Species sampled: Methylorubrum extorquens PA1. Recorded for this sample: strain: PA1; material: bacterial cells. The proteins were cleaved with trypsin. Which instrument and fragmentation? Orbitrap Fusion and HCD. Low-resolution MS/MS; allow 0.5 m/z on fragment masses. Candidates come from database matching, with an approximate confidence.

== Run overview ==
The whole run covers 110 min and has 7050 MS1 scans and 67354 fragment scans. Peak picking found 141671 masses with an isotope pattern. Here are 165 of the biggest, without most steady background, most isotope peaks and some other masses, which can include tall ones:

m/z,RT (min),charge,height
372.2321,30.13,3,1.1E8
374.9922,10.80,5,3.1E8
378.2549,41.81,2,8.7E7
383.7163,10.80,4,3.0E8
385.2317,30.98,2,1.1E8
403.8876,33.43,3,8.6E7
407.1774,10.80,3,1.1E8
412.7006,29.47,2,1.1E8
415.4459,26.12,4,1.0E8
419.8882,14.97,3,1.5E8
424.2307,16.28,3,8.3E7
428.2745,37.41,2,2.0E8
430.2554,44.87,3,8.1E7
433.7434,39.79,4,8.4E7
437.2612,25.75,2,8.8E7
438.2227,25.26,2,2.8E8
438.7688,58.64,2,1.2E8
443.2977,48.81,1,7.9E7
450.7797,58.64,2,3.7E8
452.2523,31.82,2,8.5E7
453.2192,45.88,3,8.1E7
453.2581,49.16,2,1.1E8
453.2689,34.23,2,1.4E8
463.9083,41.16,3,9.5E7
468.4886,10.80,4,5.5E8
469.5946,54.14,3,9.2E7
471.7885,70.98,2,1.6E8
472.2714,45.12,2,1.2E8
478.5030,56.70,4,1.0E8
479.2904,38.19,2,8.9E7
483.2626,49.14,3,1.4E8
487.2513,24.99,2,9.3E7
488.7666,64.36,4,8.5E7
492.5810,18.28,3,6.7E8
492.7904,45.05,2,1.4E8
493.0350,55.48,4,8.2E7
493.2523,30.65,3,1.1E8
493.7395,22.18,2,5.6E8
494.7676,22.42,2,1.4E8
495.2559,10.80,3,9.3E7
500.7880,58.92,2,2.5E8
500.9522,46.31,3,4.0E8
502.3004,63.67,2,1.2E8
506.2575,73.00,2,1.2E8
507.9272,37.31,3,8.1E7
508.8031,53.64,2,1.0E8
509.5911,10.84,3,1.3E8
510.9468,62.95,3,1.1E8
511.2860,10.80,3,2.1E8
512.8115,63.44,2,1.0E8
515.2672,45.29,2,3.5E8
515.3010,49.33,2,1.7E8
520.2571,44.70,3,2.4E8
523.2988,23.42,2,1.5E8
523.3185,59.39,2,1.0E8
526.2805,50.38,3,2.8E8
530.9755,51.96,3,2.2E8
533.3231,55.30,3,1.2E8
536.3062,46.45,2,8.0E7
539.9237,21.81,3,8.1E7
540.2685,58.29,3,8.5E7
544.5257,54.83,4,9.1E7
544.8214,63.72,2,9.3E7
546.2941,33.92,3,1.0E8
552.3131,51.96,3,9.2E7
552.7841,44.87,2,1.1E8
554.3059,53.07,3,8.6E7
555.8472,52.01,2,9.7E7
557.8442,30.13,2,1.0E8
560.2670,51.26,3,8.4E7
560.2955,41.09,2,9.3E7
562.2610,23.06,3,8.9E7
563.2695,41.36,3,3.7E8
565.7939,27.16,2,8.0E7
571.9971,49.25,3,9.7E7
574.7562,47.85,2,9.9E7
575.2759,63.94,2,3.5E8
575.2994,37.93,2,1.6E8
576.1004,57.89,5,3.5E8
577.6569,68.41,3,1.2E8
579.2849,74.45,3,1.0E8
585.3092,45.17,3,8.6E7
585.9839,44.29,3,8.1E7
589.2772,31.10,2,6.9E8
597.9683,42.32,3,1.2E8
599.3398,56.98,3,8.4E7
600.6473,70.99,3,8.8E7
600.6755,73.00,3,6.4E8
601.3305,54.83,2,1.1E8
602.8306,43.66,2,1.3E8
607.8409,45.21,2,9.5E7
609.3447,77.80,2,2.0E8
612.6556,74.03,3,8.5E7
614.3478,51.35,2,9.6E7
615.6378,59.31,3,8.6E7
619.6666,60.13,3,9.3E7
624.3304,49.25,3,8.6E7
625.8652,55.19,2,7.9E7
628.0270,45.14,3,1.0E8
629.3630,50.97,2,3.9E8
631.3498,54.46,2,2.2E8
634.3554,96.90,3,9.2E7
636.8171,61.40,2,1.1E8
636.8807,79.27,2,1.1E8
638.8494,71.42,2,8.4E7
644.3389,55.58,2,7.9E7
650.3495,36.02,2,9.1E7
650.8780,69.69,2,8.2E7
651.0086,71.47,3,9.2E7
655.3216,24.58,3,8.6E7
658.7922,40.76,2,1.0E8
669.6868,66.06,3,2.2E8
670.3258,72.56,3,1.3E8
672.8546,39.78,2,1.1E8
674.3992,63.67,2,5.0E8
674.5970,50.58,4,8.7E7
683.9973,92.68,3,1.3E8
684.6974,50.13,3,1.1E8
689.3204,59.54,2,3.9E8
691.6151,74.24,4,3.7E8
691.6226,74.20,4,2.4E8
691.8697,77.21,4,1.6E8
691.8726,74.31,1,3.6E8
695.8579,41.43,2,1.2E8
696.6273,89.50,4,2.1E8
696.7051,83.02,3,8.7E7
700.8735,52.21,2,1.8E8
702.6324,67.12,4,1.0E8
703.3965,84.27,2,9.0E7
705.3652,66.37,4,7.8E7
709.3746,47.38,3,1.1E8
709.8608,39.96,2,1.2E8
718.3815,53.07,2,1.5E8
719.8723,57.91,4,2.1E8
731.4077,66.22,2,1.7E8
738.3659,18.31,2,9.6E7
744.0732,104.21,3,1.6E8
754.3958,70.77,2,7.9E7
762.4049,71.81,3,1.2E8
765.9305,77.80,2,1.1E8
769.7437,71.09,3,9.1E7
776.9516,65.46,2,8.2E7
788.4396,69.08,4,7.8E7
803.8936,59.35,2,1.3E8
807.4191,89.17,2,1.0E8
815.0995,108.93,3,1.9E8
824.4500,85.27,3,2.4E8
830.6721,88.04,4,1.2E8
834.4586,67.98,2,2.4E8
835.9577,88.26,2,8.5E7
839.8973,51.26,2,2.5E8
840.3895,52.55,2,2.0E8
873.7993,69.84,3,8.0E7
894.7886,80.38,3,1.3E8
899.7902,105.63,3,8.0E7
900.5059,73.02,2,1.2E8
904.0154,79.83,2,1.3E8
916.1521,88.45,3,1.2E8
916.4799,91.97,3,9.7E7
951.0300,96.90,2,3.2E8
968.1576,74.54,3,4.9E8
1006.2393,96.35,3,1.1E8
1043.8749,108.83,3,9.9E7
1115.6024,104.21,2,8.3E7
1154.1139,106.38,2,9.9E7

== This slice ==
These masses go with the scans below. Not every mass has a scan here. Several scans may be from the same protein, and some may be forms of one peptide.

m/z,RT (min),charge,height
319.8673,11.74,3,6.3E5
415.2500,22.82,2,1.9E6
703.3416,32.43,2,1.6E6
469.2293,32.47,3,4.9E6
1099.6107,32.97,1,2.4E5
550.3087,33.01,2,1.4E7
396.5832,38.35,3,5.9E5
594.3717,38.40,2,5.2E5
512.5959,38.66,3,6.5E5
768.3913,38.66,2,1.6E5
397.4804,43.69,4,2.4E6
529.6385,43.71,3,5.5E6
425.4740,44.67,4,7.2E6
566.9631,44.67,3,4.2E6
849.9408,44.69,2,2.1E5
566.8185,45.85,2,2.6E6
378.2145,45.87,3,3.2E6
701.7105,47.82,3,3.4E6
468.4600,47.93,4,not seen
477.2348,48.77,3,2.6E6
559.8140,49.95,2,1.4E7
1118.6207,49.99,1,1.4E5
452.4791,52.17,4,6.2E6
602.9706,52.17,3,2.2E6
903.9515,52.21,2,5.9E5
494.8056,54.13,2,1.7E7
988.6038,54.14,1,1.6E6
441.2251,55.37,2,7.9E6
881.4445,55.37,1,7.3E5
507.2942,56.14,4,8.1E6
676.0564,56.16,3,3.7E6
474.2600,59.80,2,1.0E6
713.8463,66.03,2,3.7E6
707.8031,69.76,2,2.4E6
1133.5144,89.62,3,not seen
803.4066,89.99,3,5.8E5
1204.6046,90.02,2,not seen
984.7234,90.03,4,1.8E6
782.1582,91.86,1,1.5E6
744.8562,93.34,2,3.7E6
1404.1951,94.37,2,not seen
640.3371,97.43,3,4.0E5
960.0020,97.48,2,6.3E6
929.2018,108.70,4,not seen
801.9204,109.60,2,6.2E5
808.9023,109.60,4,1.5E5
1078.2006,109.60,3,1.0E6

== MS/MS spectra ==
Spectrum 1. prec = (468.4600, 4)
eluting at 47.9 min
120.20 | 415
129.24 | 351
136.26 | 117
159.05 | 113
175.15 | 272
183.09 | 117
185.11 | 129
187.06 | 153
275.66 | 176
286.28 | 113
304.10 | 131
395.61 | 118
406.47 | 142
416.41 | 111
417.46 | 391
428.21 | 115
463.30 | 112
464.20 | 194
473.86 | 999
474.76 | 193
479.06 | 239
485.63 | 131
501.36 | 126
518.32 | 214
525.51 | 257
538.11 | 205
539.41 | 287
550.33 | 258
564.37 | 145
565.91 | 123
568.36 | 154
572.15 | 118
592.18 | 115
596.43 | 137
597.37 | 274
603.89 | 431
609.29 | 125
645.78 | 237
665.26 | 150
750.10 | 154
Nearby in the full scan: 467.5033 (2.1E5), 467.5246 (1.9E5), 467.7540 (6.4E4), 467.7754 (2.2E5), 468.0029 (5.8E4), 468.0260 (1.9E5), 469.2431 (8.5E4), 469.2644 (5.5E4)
Sequence: HYRDMQDMEFTIER
Confidence: very high, 99%
Other candidates: none
Fragment assignments: 120.20 is imm(F), 136.26 is imm(Y), 175.15 is y1, 304.10 is y2, 416.41 is b6^2, 417.46 is y3, 463.30 is y7^2, 464.20 is p-H2O^4, 473.86 is b7^2, 501.36 is y4-NH3, 518.32 is y4, 539.41 is b8^2, 572.15 is b4, 603.89 is b9^2, 665.26 is y5

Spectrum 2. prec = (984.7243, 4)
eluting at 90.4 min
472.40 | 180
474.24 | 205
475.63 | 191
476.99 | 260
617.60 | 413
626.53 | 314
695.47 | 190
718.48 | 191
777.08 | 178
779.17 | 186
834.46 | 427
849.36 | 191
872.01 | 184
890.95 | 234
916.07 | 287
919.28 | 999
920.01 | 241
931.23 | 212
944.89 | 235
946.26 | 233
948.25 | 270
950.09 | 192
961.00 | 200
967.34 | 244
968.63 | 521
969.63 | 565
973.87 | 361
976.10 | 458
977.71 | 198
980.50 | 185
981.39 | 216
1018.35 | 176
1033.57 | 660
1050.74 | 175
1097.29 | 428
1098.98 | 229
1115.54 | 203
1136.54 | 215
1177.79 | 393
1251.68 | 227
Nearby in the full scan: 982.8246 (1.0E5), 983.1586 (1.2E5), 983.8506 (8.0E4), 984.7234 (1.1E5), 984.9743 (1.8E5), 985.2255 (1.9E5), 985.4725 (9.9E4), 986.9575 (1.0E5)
Sequence: no confident match

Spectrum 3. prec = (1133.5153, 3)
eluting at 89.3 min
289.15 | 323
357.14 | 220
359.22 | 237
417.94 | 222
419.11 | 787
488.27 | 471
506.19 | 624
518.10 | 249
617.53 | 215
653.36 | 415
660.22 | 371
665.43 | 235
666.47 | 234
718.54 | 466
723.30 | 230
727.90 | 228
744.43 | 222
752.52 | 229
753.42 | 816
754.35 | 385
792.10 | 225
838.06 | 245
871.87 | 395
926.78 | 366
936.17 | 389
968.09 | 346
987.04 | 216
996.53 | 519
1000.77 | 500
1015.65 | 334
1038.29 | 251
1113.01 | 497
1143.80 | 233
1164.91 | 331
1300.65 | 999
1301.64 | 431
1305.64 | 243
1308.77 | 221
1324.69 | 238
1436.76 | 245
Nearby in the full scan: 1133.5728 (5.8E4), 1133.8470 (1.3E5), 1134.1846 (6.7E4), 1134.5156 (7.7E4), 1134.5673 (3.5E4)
Sequence: LGIC[Carbamidomethyl]GEHGGDPASIAFC[Carbamidomethyl]QEVGLDYVSC[Carbamidomethyl]SPFR
Confidence: high, 90%
Other candidates: none
Fragment assignments: 419.11 is y3, 506.19 is y4, 617.53 is b13-H2O^2, 718.54 is b15^2, 753.42 is y6, 754.35 is y6 M+1, 792.10 is b16^2, 871.87 is b17^2, 936.17 is b18^2, 996.53 is b10, 1000.77 is b19^2, 1015.65 is y8, 1300.65 is y11, 1301.64 is y11 M+1

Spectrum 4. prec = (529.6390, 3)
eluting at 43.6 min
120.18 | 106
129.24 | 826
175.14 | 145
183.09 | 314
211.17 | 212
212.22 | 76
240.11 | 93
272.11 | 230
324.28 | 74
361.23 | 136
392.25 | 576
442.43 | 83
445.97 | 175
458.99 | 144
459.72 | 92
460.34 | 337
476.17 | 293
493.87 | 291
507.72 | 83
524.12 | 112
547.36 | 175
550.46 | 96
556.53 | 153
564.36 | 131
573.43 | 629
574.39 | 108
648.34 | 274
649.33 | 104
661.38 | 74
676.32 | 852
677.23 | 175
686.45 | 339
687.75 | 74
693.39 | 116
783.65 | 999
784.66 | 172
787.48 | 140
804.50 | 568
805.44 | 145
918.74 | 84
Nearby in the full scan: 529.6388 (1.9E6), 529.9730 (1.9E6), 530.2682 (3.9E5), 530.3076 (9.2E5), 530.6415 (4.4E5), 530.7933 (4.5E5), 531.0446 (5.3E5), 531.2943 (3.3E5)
Sequence: RFGDAEKPLLVSVR
Confidence: very high, 99%
Other candidates: none
Fragment assignments: 120.18 is imm(F), 129.24 is a1, 175.14 is y1, 361.23 is y3 or b3, 392.25 is y7^2, 460.34 is y4, 476.17 is b4, 507.72 is b9^2, 547.36 is b5 or y10-H2O^2, 556.53 is y10^2, 564.36 is b10^2, 573.43 is y5, 574.39 is y5 M+1, 648.34 is a6 or b12-H2O^2, 676.32 is b6, 677.23 is b6 M+1, 686.45 is y6, 783.65 is y7, 784.66 is y7 M+1, 804.50 is b7, 805.44 is b7 M+1

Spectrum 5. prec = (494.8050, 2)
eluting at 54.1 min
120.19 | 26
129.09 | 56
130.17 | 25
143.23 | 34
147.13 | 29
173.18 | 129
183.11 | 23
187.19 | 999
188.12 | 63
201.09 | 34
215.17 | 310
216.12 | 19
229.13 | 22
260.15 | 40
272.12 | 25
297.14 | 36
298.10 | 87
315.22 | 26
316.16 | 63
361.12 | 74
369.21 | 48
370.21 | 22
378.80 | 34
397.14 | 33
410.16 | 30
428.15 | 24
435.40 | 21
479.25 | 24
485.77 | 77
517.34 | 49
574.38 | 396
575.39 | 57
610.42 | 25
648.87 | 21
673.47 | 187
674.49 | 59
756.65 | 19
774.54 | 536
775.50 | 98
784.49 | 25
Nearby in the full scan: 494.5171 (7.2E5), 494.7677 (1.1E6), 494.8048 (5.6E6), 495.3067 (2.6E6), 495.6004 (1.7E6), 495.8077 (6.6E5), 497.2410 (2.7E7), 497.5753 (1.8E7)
Sequence: TLTVGGVTLK
Confidence: very high, 99%
Other candidates: none
Fragment assignments: 129.09 is y1-H2O, 147.13 is y1, 187.19 is a2, 215.17 is b2, 260.15 is y2, 298.10 is b3-H2O, 316.16 is b3, 361.12 is y3, 485.77 is p-H2O^2, 517.34 is y5, 574.38 is y6, 575.39 is y6 M+1, 610.42 is b7-H2O, 673.47 is y7, 674.49 is y7 M+1, 774.54 is y8, 775.50 is y8 M+1

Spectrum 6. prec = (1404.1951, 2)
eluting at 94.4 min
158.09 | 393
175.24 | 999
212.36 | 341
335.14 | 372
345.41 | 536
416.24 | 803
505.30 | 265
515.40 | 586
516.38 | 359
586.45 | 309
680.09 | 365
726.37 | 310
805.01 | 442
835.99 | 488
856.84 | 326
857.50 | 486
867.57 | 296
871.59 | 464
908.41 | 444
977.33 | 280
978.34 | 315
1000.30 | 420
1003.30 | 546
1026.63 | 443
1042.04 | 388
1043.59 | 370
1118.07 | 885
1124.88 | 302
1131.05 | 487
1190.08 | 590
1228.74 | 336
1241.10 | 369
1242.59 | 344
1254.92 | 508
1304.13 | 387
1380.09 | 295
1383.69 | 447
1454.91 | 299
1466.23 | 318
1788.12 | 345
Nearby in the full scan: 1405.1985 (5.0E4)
Sequence: NPSTGESALYGEFLINAQGEDVVAGIR
Confidence: very high, 99%
Other candidates: none
Fragment assignments: 175.24 is y1, 212.36 is b2, 345.41 is y3, 416.24 is y4, 515.40 is y5, 586.45 is b6, 726.37 is b8-H2O, 857.50 is b9, 1026.63 is y10-NH3, 1043.59 is y10, 1228.74 is y12, 1454.91 is y14, 1788.12 is y17

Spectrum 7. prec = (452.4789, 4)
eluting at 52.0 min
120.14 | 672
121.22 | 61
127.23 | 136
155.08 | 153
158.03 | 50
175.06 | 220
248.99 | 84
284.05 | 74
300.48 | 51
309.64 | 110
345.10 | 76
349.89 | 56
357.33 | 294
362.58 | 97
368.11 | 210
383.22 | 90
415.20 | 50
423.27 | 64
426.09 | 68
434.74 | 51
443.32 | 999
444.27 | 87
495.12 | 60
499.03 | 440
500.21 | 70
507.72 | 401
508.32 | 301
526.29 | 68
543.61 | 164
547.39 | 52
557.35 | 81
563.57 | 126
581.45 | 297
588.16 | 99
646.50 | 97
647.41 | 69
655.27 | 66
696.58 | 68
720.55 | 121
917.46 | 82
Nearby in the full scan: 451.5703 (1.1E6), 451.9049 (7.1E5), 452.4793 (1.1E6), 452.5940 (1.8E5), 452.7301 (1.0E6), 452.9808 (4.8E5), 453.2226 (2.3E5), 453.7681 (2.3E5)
Sequence: TEHMFFEGDRIVAVR
Confidence: very high, 99%
Other candidates: none
Fragment assignments: 120.14 is imm(F), 158.03 is y1-NH3, 175.06 is y1, 345.10 is y3, 357.33 is y6^2, 368.11 is b3, 415.20 is y7^2, 443.32 is y8^2, 444.27 is y4, 499.03 is b4 or y9-H2O^2, 507.72 is y9^2, 526.29 is y13^3, 557.35 is y5, 581.45 is y10^2, 655.27 is y11^2, 720.55 is y12^2

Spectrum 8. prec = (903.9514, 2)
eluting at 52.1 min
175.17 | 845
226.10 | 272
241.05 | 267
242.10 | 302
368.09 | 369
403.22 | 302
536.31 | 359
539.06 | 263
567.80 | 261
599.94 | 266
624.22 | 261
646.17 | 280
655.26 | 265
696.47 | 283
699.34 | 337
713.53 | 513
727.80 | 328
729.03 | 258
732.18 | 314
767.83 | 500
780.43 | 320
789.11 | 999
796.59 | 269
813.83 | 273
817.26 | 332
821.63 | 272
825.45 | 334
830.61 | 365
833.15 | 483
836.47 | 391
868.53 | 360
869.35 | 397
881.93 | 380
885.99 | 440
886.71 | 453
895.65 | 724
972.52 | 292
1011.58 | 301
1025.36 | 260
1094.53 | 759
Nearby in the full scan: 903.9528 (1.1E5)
The same neutral mass as scan 7, in a different charge state and at about the same time. Shared peaks include that scan's b3, y1 and y11^2.
Sequence: TEHMFFEGDRIVAVR
Confidence: very high, 99%
Other candidates: none
Fragment assignments: 175.17 is y1, 368.09 is b3, 646.17 is b5, 655.26 is y11^2, 696.47 is y6-NH3, 713.53 is y6, 789.11 is y13^2, 1094.53 is b9

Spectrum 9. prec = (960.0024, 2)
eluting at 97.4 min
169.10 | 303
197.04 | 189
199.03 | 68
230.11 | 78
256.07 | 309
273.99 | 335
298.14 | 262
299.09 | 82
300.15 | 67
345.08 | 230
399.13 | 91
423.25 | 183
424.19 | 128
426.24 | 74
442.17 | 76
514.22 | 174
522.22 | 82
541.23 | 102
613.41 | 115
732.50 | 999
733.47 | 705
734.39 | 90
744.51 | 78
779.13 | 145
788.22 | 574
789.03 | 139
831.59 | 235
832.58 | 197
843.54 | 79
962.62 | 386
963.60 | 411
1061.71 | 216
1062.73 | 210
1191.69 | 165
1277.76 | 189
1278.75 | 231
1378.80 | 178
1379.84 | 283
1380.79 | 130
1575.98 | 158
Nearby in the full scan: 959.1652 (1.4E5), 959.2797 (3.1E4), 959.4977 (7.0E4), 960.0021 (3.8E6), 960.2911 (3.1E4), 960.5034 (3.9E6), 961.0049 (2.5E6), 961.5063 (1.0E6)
Sequence: DTGAPVTSEVMVPLVFTR
Confidence: very high, 99%
Other candidates: none
Fragment assignments: 199.03 is b2-H2O, 256.07 is b3-H2O, 273.99 is b3, 345.08 is b4, 423.25 is y3, 442.17 is b5, 522.22 is y4, 541.23 is b6, 732.50 is y6, 779.13 is y14-H2O^2, 788.22 is y14^2, 831.59 is y7, 962.62 is y8, 1061.71 is y9, 1277.76 is y11, 1378.80 is y12, 1379.84 is b14-H2O, 1380.79 is b14-H2O M+1

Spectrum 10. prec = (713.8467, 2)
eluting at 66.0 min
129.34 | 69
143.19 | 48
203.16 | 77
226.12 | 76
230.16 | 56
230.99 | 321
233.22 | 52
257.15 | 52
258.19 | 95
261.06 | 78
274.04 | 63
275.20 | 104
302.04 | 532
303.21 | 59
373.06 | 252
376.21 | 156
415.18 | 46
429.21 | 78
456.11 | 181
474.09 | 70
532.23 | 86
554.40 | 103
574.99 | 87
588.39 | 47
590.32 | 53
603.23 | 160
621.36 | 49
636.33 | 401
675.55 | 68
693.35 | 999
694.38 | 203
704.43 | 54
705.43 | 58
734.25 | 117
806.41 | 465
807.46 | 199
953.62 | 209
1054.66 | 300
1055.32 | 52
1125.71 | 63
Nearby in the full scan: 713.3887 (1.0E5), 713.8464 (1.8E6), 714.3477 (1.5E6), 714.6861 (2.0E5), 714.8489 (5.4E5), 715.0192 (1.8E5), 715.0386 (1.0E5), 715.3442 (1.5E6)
Sequence: DDAATFLGPYTQK
Confidence: very high, 99%
Other candidates: none
Fragment assignments: 203.16 is a2, 230.99 is b2, 257.15 is y2-H2O, 258.19 is y2-NH3, 274.04 is a3, 275.20 is y2, 302.04 is b3, 373.06 is b4, 376.21 is y3, 456.11 is b5-H2O, 474.09 is b5, 554.40 is y10-H2O^2, 603.23 is b6-H2O, 621.36 is b6, 636.33 is y5, 693.35 is y6, 694.38 is y6 M+1, 734.25 is b7, 806.41 is y7, 807.46 is y7 M+1, 953.62 is y8, 1054.66 is y9, 1125.71 is y10

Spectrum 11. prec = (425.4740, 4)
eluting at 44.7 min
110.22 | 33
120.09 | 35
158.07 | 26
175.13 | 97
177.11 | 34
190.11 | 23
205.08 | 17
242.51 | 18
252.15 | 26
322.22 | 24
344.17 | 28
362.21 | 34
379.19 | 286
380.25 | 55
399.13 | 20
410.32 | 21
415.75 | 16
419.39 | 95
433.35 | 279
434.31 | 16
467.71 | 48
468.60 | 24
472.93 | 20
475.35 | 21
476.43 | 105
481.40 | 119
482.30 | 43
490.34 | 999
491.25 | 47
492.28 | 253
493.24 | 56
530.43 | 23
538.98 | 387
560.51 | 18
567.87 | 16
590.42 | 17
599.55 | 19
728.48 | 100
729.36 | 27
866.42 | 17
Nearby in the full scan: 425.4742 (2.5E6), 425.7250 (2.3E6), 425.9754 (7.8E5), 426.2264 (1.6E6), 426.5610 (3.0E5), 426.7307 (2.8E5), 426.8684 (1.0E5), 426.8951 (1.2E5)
Sequence: IRELSEHNPMLGFR
Confidence: very high, 99%
Other candidates: none
Fragment assignments: 110.22 is imm(H), 120.09 is imm(F), 158.07 is y1-NH3, 175.13 is y1, 190.11 is y3^2, 252.15 is b2-H2O, 322.22 is y2, 362.21 is y3-NH3, 379.19 is y3, 380.25 is y3 M+1, 399.13 is b3, 433.35 is b7^2, 475.35 is y4-NH3, 481.40 is b8-H2O^2, 490.34 is b8^2, 492.28 is y4, 493.24 is y4 M+1, 538.98 is b9^2, 728.48 is b6, 729.36 is b6 M+1

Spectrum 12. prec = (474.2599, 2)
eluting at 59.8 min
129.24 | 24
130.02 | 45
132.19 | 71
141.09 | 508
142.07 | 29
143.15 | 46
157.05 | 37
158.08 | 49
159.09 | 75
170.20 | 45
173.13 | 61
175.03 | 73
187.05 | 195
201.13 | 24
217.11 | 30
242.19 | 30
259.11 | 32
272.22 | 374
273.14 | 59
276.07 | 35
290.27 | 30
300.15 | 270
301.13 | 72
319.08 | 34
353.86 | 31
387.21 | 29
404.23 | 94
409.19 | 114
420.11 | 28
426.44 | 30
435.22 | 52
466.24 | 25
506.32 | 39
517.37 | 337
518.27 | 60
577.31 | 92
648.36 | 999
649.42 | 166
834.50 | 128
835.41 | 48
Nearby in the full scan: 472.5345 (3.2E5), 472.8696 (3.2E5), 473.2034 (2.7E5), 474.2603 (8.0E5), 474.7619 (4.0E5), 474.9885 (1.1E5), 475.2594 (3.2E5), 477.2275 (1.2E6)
Sequence: LWMLQTR
Confidence: very high, 99%
Other candidates: none
Fragment assignments: 157.05 is y1-H2O, 158.08 is y1-NH3, 159.09 is imm(W), 175.03 is y1, 272.22 is a2, 276.07 is y2, 300.15 is b2, 387.21 is y3-NH3, 404.23 is y3, 409.19 is y6-H2O^2 or y6-NH3^2, 517.37 is y4, 518.27 is y4 M+1, 648.36 is y5, 649.42 is y5 M+1, 834.50 is y6, 835.41 is y6 M+1

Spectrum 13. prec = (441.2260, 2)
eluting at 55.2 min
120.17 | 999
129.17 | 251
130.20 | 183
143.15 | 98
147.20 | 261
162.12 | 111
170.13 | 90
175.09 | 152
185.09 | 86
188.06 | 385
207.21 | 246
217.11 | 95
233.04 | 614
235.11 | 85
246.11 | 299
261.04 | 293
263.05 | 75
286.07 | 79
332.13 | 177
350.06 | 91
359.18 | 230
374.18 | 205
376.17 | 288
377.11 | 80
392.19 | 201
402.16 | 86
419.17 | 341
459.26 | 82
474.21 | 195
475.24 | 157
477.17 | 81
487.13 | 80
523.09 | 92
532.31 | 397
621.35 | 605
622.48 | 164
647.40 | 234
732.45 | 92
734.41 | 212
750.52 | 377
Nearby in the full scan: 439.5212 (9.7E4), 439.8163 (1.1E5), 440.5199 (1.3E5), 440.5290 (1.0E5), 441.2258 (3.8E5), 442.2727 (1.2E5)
Sequence: MEFDIVK
Confidence: very high, 99%
Other candidates: none
Fragment assignments: 120.17 is imm(F), 147.20 is y1, 233.04 is a2, 246.11 is y2, 261.04 is b2, 359.18 is y3, 474.21 is y4, 523.09 is b4, 621.35 is y5, 622.48 is y5 M+1, 750.52 is y6

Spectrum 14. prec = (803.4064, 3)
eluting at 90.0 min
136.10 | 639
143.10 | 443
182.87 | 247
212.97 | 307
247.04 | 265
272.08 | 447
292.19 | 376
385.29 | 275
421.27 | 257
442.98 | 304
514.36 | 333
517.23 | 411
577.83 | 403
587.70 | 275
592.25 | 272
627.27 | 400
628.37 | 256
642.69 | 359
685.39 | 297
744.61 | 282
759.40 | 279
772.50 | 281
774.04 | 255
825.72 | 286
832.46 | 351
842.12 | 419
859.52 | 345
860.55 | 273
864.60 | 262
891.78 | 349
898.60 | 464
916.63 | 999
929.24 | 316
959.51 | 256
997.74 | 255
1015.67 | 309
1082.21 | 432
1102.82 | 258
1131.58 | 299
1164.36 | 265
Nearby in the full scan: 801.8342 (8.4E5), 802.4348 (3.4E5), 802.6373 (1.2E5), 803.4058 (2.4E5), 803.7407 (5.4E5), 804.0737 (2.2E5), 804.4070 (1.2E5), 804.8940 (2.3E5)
Sequence: AVTEETGATLEYQVGTMIELPR
Confidence: very high, 99%
Other candidates: none
Fragment assignments: 136.10 is imm(Y), 143.10 is a2, 272.08 is y2 or b3, 385.29 is y3, 514.36 is y4, 627.27 is y5, 759.40 is b8, 825.72 is y14^2, 859.52 is y7, 891.78 is b17^2, 916.63 is y8, 997.74 is y9-H2O, 1015.67 is y9, 1102.82 is b11

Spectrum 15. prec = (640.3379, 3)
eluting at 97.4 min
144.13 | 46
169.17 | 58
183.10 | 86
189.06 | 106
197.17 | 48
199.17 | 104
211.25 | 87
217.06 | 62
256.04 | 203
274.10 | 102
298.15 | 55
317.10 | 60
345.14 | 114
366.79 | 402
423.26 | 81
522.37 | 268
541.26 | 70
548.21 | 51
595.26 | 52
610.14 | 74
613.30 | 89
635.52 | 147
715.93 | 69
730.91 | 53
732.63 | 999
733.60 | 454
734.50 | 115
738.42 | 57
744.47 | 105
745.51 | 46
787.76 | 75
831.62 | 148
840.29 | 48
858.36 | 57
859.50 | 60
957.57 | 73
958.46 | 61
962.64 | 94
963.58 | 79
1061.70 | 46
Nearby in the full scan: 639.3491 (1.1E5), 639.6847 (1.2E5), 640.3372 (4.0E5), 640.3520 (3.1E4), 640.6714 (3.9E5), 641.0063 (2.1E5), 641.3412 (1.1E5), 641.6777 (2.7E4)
Same neutral mass as scan 9, in a different charge state and at about the same time. Recurring here: scan 9's b4, b6, y3, y4, y6, y7, y8 and y9.
Sequence: DTGAPVTSEVMVPLVFTR
Confidence: very high, 99%
Other candidates: none
Fragment assignments: 189.06 is a2, 199.17 is b2-H2O, 217.06 is b2, 256.04 is b3-H2O, 274.10 is b3, 345.14 is b4, 366.79 is y6^2, 423.26 is y3, 522.37 is y4, 541.26 is b6, 635.52 is y5, 732.63 is y6, 733.60 is y6 M+1, 831.62 is y7, 858.36 is b9, 957.57 is b10, 962.64 is y8, 1061.70 is y9

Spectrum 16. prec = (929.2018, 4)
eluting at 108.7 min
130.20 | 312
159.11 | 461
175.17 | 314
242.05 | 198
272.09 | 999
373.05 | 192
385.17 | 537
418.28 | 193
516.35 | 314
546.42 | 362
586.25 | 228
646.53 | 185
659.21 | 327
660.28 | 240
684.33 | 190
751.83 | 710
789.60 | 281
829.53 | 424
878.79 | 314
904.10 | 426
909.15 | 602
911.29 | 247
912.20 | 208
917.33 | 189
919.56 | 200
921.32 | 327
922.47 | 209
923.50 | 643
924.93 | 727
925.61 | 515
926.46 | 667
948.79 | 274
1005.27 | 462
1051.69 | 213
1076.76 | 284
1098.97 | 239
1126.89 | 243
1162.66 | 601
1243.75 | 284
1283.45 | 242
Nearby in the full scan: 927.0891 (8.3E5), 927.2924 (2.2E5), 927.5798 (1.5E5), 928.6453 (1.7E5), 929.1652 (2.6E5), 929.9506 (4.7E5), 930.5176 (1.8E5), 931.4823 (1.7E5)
Sequence: IVRDEHGSEFPQGAEDQLWGAIGAVFDSWMIPR
Confidence: high, 90%
Other candidates: none
Fragment assignments: 159.11 is imm(W), 175.17 is y1, 272.09 is y2, 385.17 is y3, 516.35 is y4, 586.25 is b10^2, 684.33 is y5-H2O, 789.60 is y6, 924.93 is p-H2O^4, 948.79 is b17^2, 1005.27 is b18^2, 1051.69 is y8, 1126.89 is b20^2

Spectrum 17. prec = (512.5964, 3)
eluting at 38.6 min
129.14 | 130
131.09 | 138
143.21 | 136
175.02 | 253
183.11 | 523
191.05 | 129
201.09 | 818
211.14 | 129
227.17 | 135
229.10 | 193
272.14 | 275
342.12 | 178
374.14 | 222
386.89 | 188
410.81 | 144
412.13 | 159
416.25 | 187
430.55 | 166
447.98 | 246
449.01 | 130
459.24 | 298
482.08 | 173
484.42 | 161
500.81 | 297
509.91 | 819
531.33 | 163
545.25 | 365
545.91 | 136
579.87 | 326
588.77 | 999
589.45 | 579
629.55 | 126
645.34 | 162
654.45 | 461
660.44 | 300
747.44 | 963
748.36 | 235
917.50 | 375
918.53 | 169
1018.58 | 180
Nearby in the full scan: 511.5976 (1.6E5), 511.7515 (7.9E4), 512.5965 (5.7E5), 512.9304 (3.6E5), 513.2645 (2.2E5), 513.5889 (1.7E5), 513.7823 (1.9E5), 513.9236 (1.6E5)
Sequence: EVMSATGISEDKIR
Confidence: very high, 99%
Other candidates: none
Fragment assignments: 175.02 is y1, 201.09 is a2, 211.14 is b2-H2O, 229.10 is b2, 342.12 is b3-H2O, 416.25 is y3, 459.24 is y8^2, 500.81 is y9-H2O^2, 509.91 is y9^2, 531.33 is y4, 545.25 is y10^2, 579.87 is y11-H2O^2, 588.77 is y11^2, 645.34 is y12-H2O^2, 654.45 is y12^2, 660.44 is y5, 747.44 is y6, 748.36 is y6 M+1, 917.50 is y8, 918.53 is y8 M+1, 1018.58 is y9

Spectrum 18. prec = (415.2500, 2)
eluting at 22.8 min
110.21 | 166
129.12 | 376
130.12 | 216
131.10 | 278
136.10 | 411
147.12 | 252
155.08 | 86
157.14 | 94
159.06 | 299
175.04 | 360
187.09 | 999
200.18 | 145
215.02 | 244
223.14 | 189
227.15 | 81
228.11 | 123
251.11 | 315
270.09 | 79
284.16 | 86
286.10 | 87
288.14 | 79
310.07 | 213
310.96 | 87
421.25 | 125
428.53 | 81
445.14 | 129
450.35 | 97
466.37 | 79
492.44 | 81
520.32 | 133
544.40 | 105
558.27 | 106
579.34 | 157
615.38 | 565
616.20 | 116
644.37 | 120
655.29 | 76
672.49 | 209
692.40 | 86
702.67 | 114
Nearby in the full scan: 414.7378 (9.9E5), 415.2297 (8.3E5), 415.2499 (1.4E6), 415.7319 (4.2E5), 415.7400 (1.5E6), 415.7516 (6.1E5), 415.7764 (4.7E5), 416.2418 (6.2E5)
Sequence: HLIGVYK
Confidence: very high, 99%
Other candidates: none
Fragment assignments: 129.12 is y1-H2O, 136.10 is imm(Y), 147.12 is y1, 223.14 is a2, 251.11 is b2, 310.07 is y2, 421.25 is b4, 466.37 is y4, 520.32 is b5, 579.34 is y5, 655.29 is a6, 692.40 is y6

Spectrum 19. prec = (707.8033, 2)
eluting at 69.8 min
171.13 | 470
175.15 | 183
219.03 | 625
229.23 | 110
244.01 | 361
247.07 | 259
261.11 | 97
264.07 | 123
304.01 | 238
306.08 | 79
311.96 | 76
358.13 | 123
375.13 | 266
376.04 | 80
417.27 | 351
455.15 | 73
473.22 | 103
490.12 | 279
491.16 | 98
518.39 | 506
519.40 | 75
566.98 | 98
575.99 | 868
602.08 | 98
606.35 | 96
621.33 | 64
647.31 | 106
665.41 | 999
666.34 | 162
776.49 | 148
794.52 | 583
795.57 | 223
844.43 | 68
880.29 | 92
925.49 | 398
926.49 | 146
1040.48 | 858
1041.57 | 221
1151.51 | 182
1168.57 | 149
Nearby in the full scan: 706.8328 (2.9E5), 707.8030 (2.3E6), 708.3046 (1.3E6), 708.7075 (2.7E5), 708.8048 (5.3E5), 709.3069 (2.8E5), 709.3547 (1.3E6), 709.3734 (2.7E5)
Relative to scan 1, this peptide measures about 456.22 Da lighter. The peaks in common include that scan's y1, y3, y4 and y5.
Sequence: DMQDMEFTIER
Confidence: very high, 99%
Other candidates: none
Fragment assignments: 175.15 is y1, 219.03 is a2, 229.23 is b2-H2O, 247.07 is b2, 358.13 is b3-NH3, 375.13 is b3, 376.04 is b3 M+1, 417.27 is y3, 473.22 is b4-NH3, 490.12 is b4, 491.16 is b4 M+1, 518.39 is y4, 519.40 is y4 M+1, 575.99 is y9-H2O^2, 621.33 is b5, 647.31 is y5-H2O, 665.41 is y5, 666.34 is y5 M+1, 776.49 is y6-H2O, 794.52 is y6, 795.57 is y6 M+1, 880.29 is b7-NH3, 925.49 is y7, 926.49 is y7 M+1, 1040.48 is y8, 1041.57 is y8 M+1, 1151.51 is y9-NH3, 1168.57 is y9

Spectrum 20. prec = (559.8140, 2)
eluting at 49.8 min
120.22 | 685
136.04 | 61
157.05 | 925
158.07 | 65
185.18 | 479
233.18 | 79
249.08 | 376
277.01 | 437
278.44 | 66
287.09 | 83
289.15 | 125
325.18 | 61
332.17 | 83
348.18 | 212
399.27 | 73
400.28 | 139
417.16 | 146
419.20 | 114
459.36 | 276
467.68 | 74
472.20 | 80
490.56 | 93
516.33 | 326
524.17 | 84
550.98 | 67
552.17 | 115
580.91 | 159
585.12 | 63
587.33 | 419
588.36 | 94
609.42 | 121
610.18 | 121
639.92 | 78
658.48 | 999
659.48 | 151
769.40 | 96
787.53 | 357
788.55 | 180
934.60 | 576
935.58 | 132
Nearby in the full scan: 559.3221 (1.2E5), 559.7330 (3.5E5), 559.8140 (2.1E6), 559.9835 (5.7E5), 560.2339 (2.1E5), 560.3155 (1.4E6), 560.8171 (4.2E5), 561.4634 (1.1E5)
Sequence: AIFEAAVQAAK
Confidence: very high, 99%
Other candidates: none
Fragment assignments: 120.22 is imm(F), 157.05 is a2, 185.18 is b2, 289.15 is y3, 332.17 is b3, 399.27 is y4-H2O, 400.28 is y4-NH3, 417.16 is y4, 467.68 is y9^2, 516.33 is y5, 550.98 is p-H2O^2, 587.33 is y6, 588.36 is y6 M+1, 658.48 is y7, 659.48 is y7 M+1, 769.40 is y8-H2O, 787.53 is y8, 788.55 is y8 M+1, 934.60 is y9, 935.58 is y9 M+1

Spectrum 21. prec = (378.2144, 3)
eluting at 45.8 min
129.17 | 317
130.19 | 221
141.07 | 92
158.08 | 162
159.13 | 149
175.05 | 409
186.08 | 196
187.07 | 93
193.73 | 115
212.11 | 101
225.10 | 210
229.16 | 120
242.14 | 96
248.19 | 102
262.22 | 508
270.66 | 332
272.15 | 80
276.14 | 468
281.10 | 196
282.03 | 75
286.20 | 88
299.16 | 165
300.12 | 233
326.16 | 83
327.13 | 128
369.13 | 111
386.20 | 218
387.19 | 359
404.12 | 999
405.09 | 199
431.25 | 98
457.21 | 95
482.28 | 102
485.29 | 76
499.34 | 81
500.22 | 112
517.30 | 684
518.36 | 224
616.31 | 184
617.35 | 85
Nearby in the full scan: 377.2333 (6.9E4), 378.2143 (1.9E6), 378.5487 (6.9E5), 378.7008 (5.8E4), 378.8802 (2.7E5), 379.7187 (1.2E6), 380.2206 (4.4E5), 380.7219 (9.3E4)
Against scan 12, this peptide measures about 185.12 Da heavier. Shared peaks include that scan's y1, y2, y3 and y4. Shifted by that mass: scan 12's b2 to 485.29 (b4 here).
Sequence: GKLWMLQTR
Confidence: very high, 99%
Other candidates: none
Fragment assignments: 158.08 is a2 or y1-NH3, 175.05 is y1, 186.08 is b2, 276.14 is y2, 299.16 is b3, 386.20 is y3-H2O, 387.19 is y3-NH3, 404.12 is y3, 405.09 is y3 M+1, 485.29 is b4, 500.22 is y4-NH3, 517.30 is y4, 518.36 is y4 M+1, 616.31 is b5, 617.35 is b5 M+1

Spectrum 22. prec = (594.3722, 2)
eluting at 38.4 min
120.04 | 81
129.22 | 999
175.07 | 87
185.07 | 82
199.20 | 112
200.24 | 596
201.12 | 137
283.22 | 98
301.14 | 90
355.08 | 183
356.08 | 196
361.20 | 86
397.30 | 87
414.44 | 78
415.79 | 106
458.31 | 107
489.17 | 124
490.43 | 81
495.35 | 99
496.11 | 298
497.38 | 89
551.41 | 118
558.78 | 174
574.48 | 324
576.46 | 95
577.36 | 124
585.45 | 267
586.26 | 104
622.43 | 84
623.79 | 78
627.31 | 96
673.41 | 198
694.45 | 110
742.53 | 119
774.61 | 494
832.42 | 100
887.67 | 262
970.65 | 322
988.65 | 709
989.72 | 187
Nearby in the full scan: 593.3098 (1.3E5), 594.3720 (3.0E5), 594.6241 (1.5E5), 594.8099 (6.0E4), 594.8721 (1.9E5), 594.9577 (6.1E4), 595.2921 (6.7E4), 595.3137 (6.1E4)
Against scan 5, this peptide measures about 199.13 Da heavier. Recurring here: that scan's y3, y6, y7 and y8. Shifted by that mass: scan 5's b2 to 414.44 (b4 here).
Sequence: AKTLTVGGVTLK
Confidence: very high, 99%
Other candidates: none
Fragment assignments: 129.22 is y1-H2O, 200.24 is b2, 283.22 is b3-H2O, 301.14 is b3, 361.20 is y3, 397.30 is b4-NH3, 414.44 is b4, 497.38 is b5-H2O, 574.48 is y6, 585.45 is p-H2O^2, 673.41 is y7, 774.61 is y8, 887.67 is y9, 988.65 is y10, 989.72 is y10 M+1

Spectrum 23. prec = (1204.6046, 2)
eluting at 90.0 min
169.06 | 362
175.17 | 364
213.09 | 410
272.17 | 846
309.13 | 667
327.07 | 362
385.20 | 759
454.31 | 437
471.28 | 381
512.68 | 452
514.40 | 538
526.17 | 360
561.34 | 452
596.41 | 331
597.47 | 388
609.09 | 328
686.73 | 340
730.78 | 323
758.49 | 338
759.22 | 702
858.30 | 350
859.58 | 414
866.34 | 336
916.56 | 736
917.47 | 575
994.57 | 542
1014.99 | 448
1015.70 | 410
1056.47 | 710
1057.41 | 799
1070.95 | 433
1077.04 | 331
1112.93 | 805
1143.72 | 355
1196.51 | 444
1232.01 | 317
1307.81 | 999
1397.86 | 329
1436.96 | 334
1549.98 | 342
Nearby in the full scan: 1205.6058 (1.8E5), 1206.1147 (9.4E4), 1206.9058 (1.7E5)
Same neutral mass as scan 14, in a different charge state and at about the same time. Shared peaks include scan 14's b8, y3, y4, y7, y8 and y9.
Sequence: AVTEETGATLEYQVGTMIELPR
Confidence: high, 90%
Other candidates: none
Fragment assignments: 175.17 is y1, 272.17 is y2 or b3, 385.20 is y3, 514.40 is y4, 758.49 is y6, 759.22 is b8, 859.58 is y7, 916.56 is y8, 1015.70 is y9, 1143.72 is y10, 1549.98 is b15

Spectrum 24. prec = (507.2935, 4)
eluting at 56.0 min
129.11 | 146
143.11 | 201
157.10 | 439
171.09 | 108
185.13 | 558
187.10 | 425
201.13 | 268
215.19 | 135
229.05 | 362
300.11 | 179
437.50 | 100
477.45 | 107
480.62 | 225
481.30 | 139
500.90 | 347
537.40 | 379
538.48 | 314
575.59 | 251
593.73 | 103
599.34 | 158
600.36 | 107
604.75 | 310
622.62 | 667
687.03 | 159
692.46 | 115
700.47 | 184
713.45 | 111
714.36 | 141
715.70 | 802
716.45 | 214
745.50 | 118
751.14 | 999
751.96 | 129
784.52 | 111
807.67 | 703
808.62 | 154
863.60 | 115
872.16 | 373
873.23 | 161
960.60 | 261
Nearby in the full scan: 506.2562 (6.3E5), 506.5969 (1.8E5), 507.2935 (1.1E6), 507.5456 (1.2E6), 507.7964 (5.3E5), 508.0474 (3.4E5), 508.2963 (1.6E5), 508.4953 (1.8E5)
Sequence: IAVELAGEGLISKEEAIKR
Confidence: very high, 99%
Other candidates: none
Fragment assignments: 157.10 is a2 or y1-H2O, 185.13 is b2, 437.50 is y7^2, 477.45 is b10^2 or y13^3, 500.90 is y14^3, 537.40 is y9^2, 593.73 is y10^2, 599.34 is y5-NH3, 622.62 is y11^2, 687.03 is y12^2, 715.70 is y13^2, 745.50 is y6, 751.14 is y14^2, 807.67 is y15^2, 872.16 is y16^2, 960.60 is y8

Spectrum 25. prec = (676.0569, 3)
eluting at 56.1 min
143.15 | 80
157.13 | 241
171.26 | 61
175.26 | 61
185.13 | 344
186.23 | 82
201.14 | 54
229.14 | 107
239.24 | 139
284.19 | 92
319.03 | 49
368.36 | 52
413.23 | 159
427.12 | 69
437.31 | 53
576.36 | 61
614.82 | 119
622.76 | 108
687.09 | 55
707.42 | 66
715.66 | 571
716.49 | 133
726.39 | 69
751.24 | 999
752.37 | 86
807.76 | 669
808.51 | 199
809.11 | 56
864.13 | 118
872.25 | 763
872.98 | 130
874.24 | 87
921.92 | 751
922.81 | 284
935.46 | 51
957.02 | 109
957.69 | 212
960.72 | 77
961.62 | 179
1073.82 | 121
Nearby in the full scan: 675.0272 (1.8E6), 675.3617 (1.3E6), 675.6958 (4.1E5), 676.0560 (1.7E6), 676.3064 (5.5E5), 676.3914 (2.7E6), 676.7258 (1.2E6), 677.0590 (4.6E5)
Same neutral mass as scan 24, at another charge and at about the same time. Recurring here: that scan's y7^2, y8, y11^2, y12^2, y13^2, y14^2, y15^2 and y16^2.
Sequence: IAVELAGEGLISKEEAIKR
Confidence: very high, 99%
Other candidates: none
Fragment assignments: 157.13 is a2 or y1-H2O, 175.26 is y1, 185.13 is b2, 284.19 is b3, 413.23 is b4, 437.31 is y7^2, 614.82 is y17^3, 622.76 is y11^2, 687.09 is y12^2, 715.66 is y13^2, 751.24 is y14^2, 807.76 is y15^2, 872.25 is y16^2, 921.92 is y17^2, 935.46 is b10-H2O, 957.02 is y18^2, 960.72 is y8, 1073.82 is y9

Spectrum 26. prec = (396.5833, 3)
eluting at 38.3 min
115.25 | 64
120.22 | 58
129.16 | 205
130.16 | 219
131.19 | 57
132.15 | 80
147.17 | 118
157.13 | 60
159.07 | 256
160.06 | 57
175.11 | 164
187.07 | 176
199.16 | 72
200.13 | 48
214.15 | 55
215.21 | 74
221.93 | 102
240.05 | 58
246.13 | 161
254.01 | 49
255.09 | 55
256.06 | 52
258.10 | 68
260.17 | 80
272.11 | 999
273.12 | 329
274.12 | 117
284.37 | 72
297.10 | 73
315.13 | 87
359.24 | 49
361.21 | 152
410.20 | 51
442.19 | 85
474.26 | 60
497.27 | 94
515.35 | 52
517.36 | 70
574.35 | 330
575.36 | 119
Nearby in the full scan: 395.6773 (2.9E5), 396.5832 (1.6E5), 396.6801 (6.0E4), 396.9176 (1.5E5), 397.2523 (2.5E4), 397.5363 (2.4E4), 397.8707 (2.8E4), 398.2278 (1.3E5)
Relative to scan 5, the neutral mass is about 199.13 Da heavier. Shared peaks include scan 5's y1, y2, y3, y5 and y6. Moved by the same mass: scan 5's b3 to 515.35 (b5 here).
Sequence: AKTLTVGGVTLK
Confidence: very high, 99%
Other candidates: none
Fragment assignments: 129.16 is y1-H2O, 130.16 is y1-NH3, 147.17 is y1, 260.17 is y2, 361.21 is y3, 497.27 is b5-H2O, 515.35 is b5, 517.36 is y5, 574.35 is y6, 575.36 is y6 M+1

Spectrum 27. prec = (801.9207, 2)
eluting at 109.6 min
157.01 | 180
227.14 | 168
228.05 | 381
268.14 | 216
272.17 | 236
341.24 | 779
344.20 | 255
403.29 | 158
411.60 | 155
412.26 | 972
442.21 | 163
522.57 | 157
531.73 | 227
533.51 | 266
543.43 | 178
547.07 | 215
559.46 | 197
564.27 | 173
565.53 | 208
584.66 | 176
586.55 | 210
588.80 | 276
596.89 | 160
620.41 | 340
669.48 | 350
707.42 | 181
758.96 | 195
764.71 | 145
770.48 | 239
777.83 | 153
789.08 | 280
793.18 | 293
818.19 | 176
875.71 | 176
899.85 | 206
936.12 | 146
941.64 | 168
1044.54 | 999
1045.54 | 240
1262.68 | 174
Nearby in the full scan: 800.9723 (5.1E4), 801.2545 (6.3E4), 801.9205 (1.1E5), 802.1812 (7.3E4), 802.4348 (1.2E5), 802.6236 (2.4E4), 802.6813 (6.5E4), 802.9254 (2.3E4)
Sequence: [Carbamyl]-LAIAFPEIAEMQAR
Confidence: low, 40%
Other candidates: other (low, 60%)
Fragment assignments: 157.01 is b1, 228.05 is b2, 341.24 is b3, 412.26 is b4, 559.46 is b5, 793.18 is p-H2O^2, 818.19 is y7, 1044.54 is y9, 1045.54 is y9 M+1, 1262.68 is y11

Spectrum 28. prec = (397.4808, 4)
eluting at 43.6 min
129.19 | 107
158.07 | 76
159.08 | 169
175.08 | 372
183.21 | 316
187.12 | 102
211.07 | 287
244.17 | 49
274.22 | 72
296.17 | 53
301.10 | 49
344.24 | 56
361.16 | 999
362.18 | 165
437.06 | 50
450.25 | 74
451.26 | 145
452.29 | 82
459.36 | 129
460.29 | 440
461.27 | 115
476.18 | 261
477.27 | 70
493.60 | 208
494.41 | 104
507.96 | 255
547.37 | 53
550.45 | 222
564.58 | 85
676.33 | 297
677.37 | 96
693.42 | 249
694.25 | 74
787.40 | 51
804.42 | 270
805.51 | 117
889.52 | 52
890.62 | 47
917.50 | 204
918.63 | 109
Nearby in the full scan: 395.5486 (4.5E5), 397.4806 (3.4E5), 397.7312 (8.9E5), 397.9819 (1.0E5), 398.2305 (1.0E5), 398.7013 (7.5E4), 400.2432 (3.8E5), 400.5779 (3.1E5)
Same neutral mass as scan 4, in a different charge state and at about the same time. Shared peaks include that scan's b4, b6, b7, b9^2, b10^2, y1 and y4.
Sequence: RFGDAEKPLLVSVR
Confidence: very high, 99%
Other candidates: none
Fragment assignments: 158.07 is y1-NH3, 175.08 is y1, 361.16 is y3 or b3, 451.26 is b8^2, 460.29 is y4, 461.27 is y4 M+1, 476.18 is b4, 477.27 is b4 M+1, 507.96 is b9^2, 564.58 is b10^2, 676.33 is b6, 677.37 is b6 M+1, 787.40 is b7-NH3, 804.42 is b7, 805.51 is b7 M+1

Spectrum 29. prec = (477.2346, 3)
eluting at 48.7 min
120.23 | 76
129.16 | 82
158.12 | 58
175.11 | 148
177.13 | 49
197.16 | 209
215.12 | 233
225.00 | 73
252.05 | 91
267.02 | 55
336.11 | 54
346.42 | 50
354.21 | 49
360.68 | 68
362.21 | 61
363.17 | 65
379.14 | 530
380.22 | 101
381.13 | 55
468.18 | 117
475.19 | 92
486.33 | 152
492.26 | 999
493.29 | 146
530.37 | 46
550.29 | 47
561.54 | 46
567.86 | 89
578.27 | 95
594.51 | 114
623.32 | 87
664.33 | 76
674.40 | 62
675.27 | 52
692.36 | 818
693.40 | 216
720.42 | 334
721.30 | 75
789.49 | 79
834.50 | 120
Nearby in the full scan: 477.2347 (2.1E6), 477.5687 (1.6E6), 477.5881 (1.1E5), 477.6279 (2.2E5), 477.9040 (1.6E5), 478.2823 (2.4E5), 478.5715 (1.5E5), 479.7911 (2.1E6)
Against scan 11, the neutral mass is about 269.18 Da lighter. Shared peaks include that scan's y1, y3 and y4.
Sequence: ELSEHNPMLGFR
Confidence: very high, 99%
Other candidates: none
Fragment assignments: 158.12 is y1-NH3, 175.11 is y1, 215.12 is a2, 360.68 is y6^2, 362.21 is y3-NH3, 379.14 is y3, 380.22 is y3 M+1, 475.19 is y4-NH3, 486.33 is y8^2, 492.26 is y4, 493.29 is y4 M+1, 578.27 is b5-H2O, 594.51 is y10^2, 623.32 is y5, 692.36 is b6-H2O, 693.40 is b6-H2O M+1, 720.42 is y6, 721.30 is y6 M+1, 834.50 is y7

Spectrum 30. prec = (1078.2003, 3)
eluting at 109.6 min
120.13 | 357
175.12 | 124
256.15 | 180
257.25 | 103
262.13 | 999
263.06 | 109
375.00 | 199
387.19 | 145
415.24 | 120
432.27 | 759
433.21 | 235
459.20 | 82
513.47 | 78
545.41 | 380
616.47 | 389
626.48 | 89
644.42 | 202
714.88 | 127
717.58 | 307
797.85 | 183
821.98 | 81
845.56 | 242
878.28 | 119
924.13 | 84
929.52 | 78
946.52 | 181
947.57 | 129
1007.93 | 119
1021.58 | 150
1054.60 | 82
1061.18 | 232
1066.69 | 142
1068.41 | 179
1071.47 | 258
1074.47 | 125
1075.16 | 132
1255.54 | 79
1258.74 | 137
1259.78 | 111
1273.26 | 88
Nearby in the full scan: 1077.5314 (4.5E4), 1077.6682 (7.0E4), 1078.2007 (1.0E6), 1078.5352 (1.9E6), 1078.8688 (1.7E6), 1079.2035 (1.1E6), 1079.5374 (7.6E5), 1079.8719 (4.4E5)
Sequence: AALMAGEIAETAEFFSFGTNDLTQTALGISR
Confidence: high, 90%
Other candidates: none
Fragment assignments: 120.13 is imm(F), 175.12 is y1, 256.15 is b3, 262.13 is y2, 375.00 is y3, 387.19 is b4, 415.24 is y4-NH3, 432.27 is y4, 433.21 is y4 M+1, 545.41 is y5, 616.47 is y6, 644.42 is b7, 717.58 is y7, 797.85 is y15^2, 845.56 is y8, 946.52 is y9, 947.57 is y9 M+1, 1258.74 is b24^2 or b13

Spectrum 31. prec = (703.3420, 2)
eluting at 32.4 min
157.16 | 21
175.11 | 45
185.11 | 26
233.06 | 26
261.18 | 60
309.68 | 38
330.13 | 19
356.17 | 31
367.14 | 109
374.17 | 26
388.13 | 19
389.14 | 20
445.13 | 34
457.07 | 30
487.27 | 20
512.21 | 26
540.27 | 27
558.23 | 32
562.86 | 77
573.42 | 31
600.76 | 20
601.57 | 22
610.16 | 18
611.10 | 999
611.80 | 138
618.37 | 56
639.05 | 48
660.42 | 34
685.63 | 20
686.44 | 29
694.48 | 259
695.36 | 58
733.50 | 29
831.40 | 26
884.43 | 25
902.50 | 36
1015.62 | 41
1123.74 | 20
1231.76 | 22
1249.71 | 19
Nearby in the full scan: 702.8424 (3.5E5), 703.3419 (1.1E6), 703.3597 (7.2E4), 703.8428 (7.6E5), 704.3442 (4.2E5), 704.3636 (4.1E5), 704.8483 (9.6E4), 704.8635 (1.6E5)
Sequence: EMILADDTEGRR
Confidence: very high, 99%
Other candidates: none
Fragment assignments: 157.16 is y1-H2O, 175.11 is y1, 233.06 is a2, 261.18 is b2, 356.17 is b3-H2O, 367.14 is y6^2, 374.17 is b3, 388.13 is y3, 487.27 is b4, 540.27 is b5-H2O, 558.23 is b5, 573.42 is y10^2, 618.37 is y5, 639.05 is y11^2, 694.48 is p-H2O^2, 733.50 is y6, 831.40 is y7-NH3, 902.50 is y8-NH3, 1015.62 is y9-NH3, 1231.76 is b11

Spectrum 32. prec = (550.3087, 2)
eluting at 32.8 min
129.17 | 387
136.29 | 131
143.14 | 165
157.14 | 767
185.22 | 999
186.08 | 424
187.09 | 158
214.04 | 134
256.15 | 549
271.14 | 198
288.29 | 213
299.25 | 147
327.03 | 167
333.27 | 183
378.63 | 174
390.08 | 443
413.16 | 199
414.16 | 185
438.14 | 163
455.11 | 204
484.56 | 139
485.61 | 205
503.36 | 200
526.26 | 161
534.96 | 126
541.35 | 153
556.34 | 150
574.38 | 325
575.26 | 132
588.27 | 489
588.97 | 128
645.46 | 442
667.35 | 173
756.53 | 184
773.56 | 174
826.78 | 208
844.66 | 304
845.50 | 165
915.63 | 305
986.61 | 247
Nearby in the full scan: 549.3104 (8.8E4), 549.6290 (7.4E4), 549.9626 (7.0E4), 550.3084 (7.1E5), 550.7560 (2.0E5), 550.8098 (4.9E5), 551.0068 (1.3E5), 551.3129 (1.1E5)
Sequence: LAAAQAALGKDA
Confidence: very high, 99%
Other candidates: none
Fragment assignments: 157.14 is a2, 185.22 is b2, 256.15 is b3, 299.25 is a4, 333.27 is y3, 503.36 is y5, 526.26 is b6, 541.35 is p-H2O^2, 574.38 is y6, 575.26 is y6 M+1, 645.46 is y7, 756.53 is y8-NH3, 773.56 is y8, 844.66 is y9, 845.50 is y9 M+1, 915.63 is y10, 986.61 is y11

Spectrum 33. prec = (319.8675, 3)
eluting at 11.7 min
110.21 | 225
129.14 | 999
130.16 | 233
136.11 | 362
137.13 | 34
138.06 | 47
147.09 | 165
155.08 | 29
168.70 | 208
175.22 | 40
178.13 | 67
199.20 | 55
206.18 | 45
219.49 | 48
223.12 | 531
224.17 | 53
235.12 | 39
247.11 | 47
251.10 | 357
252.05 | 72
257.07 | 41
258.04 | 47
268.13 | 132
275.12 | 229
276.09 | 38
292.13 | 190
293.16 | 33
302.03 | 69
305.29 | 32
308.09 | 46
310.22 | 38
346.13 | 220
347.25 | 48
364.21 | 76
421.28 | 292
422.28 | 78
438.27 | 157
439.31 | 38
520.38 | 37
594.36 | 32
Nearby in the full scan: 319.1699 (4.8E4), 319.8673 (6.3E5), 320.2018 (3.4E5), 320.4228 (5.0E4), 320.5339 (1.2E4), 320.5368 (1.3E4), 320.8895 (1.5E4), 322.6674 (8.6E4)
Relative to scan 18, this peptide measures about 128.10 Da heavier. Shared peaks include scan 18's b2, b4, b5 and y1. Shifted by that mass: that scan's y2 to 438.27 (y3 here), y4 to 594.36 (y5 here).
Sequence: HLIGVYKK
Confidence: very high, 99%
Other candidates: none
Fragment assignments: 129.14 is y1-H2O, 136.11 is imm(Y), 138.06 is y2^2, 147.09 is y1, 223.12 is a2, 251.10 is b2, 275.12 is y2, 346.13 is b3-H2O, 364.21 is b3, 421.28 is b4, 422.28 is b4 M+1, 438.27 is y3, 439.31 is y3 M+1, 520.38 is b5, 594.36 is y5

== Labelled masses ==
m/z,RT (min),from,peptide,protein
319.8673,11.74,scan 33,HLIGVYKK,ppdK
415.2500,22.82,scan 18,HLIGVYK,ppdK
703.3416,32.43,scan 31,EMILADDTEGRR,ppdK
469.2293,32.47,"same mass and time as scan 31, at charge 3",EMILADDTEGRR,ppdK
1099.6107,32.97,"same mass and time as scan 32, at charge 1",LAAAQAALGKDA,ppdK
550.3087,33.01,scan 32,LAAAQAALGKDA,ppdK
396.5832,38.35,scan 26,AKTLTVGGVTLK,ppdK
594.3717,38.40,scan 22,AKTLTVGGVTLK,ppdK
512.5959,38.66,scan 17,EVMSATGISEDKIR,ppdK
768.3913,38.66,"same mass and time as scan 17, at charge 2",EVMSATGISEDKIR,ppdK
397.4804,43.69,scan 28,RFGDAEKPLLVSVR,ppdK
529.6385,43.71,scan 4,RFGDAEKPLLVSVR,ppdK
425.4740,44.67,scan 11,IRELSEHNPMLGFR,ppdK
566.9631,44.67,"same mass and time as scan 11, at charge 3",IRELSEHNPMLGFR,ppdK
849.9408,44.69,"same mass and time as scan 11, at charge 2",IRELSEHNPMLGFR,ppdK
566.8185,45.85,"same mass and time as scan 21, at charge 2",GKLWMLQTR,ppdK
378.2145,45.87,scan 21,GKLWMLQTR,ppdK
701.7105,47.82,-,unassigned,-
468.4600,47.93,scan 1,HYRDMQDMEFTIER,ppdK
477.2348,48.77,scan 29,ELSEHNPMLGFR,ppdK
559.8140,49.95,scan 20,AIFEAAVQAAK,ppdK
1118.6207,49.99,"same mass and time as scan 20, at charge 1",AIFEAAVQAAK,ppdK
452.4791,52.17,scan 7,TEHMFFEGDRIVAVR,ppdK
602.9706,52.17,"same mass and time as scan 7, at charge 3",TEHMFFEGDRIVAVR,ppdK
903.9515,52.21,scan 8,TEHMFFEGDRIVAVR,ppdK
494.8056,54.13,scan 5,TLTVGGVTLK,ppdK
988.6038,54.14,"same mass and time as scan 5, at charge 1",TLTVGGVTLK,ppdK
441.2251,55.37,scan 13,MEFDIVK,ppdK
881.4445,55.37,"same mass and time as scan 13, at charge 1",MEFDIVK,ppdK
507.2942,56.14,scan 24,IAVELAGEGLISKEEAIKR,ppdK
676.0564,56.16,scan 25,IAVELAGEGLISKEEAIKR,ppdK
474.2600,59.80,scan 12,LWMLQTR,ppdK
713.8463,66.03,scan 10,DDAATFLGPYTQK,ppdK
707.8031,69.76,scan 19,DMQDMEFTIER,ppdK
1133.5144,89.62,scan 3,LGIC[Carbamidomethyl]GEHGGDPASIAFC[Carbamidomethyl]QEVGLDYVSC[Carbamidomethyl]SPFR,ppdK
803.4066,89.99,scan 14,AVTEETGATLEYQVGTMIELPR,ppdK
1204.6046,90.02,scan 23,AVTEETGATLEYQVGTMIELPR,ppdK
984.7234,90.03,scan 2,unassigned,-
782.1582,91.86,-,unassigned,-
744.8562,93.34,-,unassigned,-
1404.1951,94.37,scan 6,NPSTGESALYGEFLINAQGEDVVAGIR,ppdK
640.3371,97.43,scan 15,DTGAPVTSEVMVPLVFTR,ppdK
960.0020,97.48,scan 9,DTGAPVTSEVMVPLVFTR,ppdK
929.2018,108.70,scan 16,IVRDEHGSEFPQGAEDQLWGAIGAVFDSWMIPR,ppdK
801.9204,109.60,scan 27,[Carbamyl]-LAIAFPEIAEMQAR (only a guess),"ppdK, if the peptide is right"
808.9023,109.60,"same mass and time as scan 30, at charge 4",AALMAGEIAETAEFFSFGTNDLTQTALGISR,ppdK
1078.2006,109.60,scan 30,AALMAGEIAETAEFFSFGTNDLTQTALGISR,ppdK

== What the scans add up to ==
- Scans 1, 3, 4, 5, 6, 7, 8, 9, 10, 11, 12, 13, 14, 15, 16, 17, 18, 19, 20, 21, 22, 23, 24, 25, 26, 28, 29, 30, 31, 32 and 33: 25 peptides of Pyruvate, phosphate dikinase (ppdK, A0A1P8QT29, Methylorubrum extorquens). These scans cover residues 83-96, 182-222, 263-289, 330-352, 364-382, 493-504, 575-601, 649-662, 665-678, 696-731, 740-805, 841-871 and 877-888 of its 888 residues. Scan 27 may belong here too.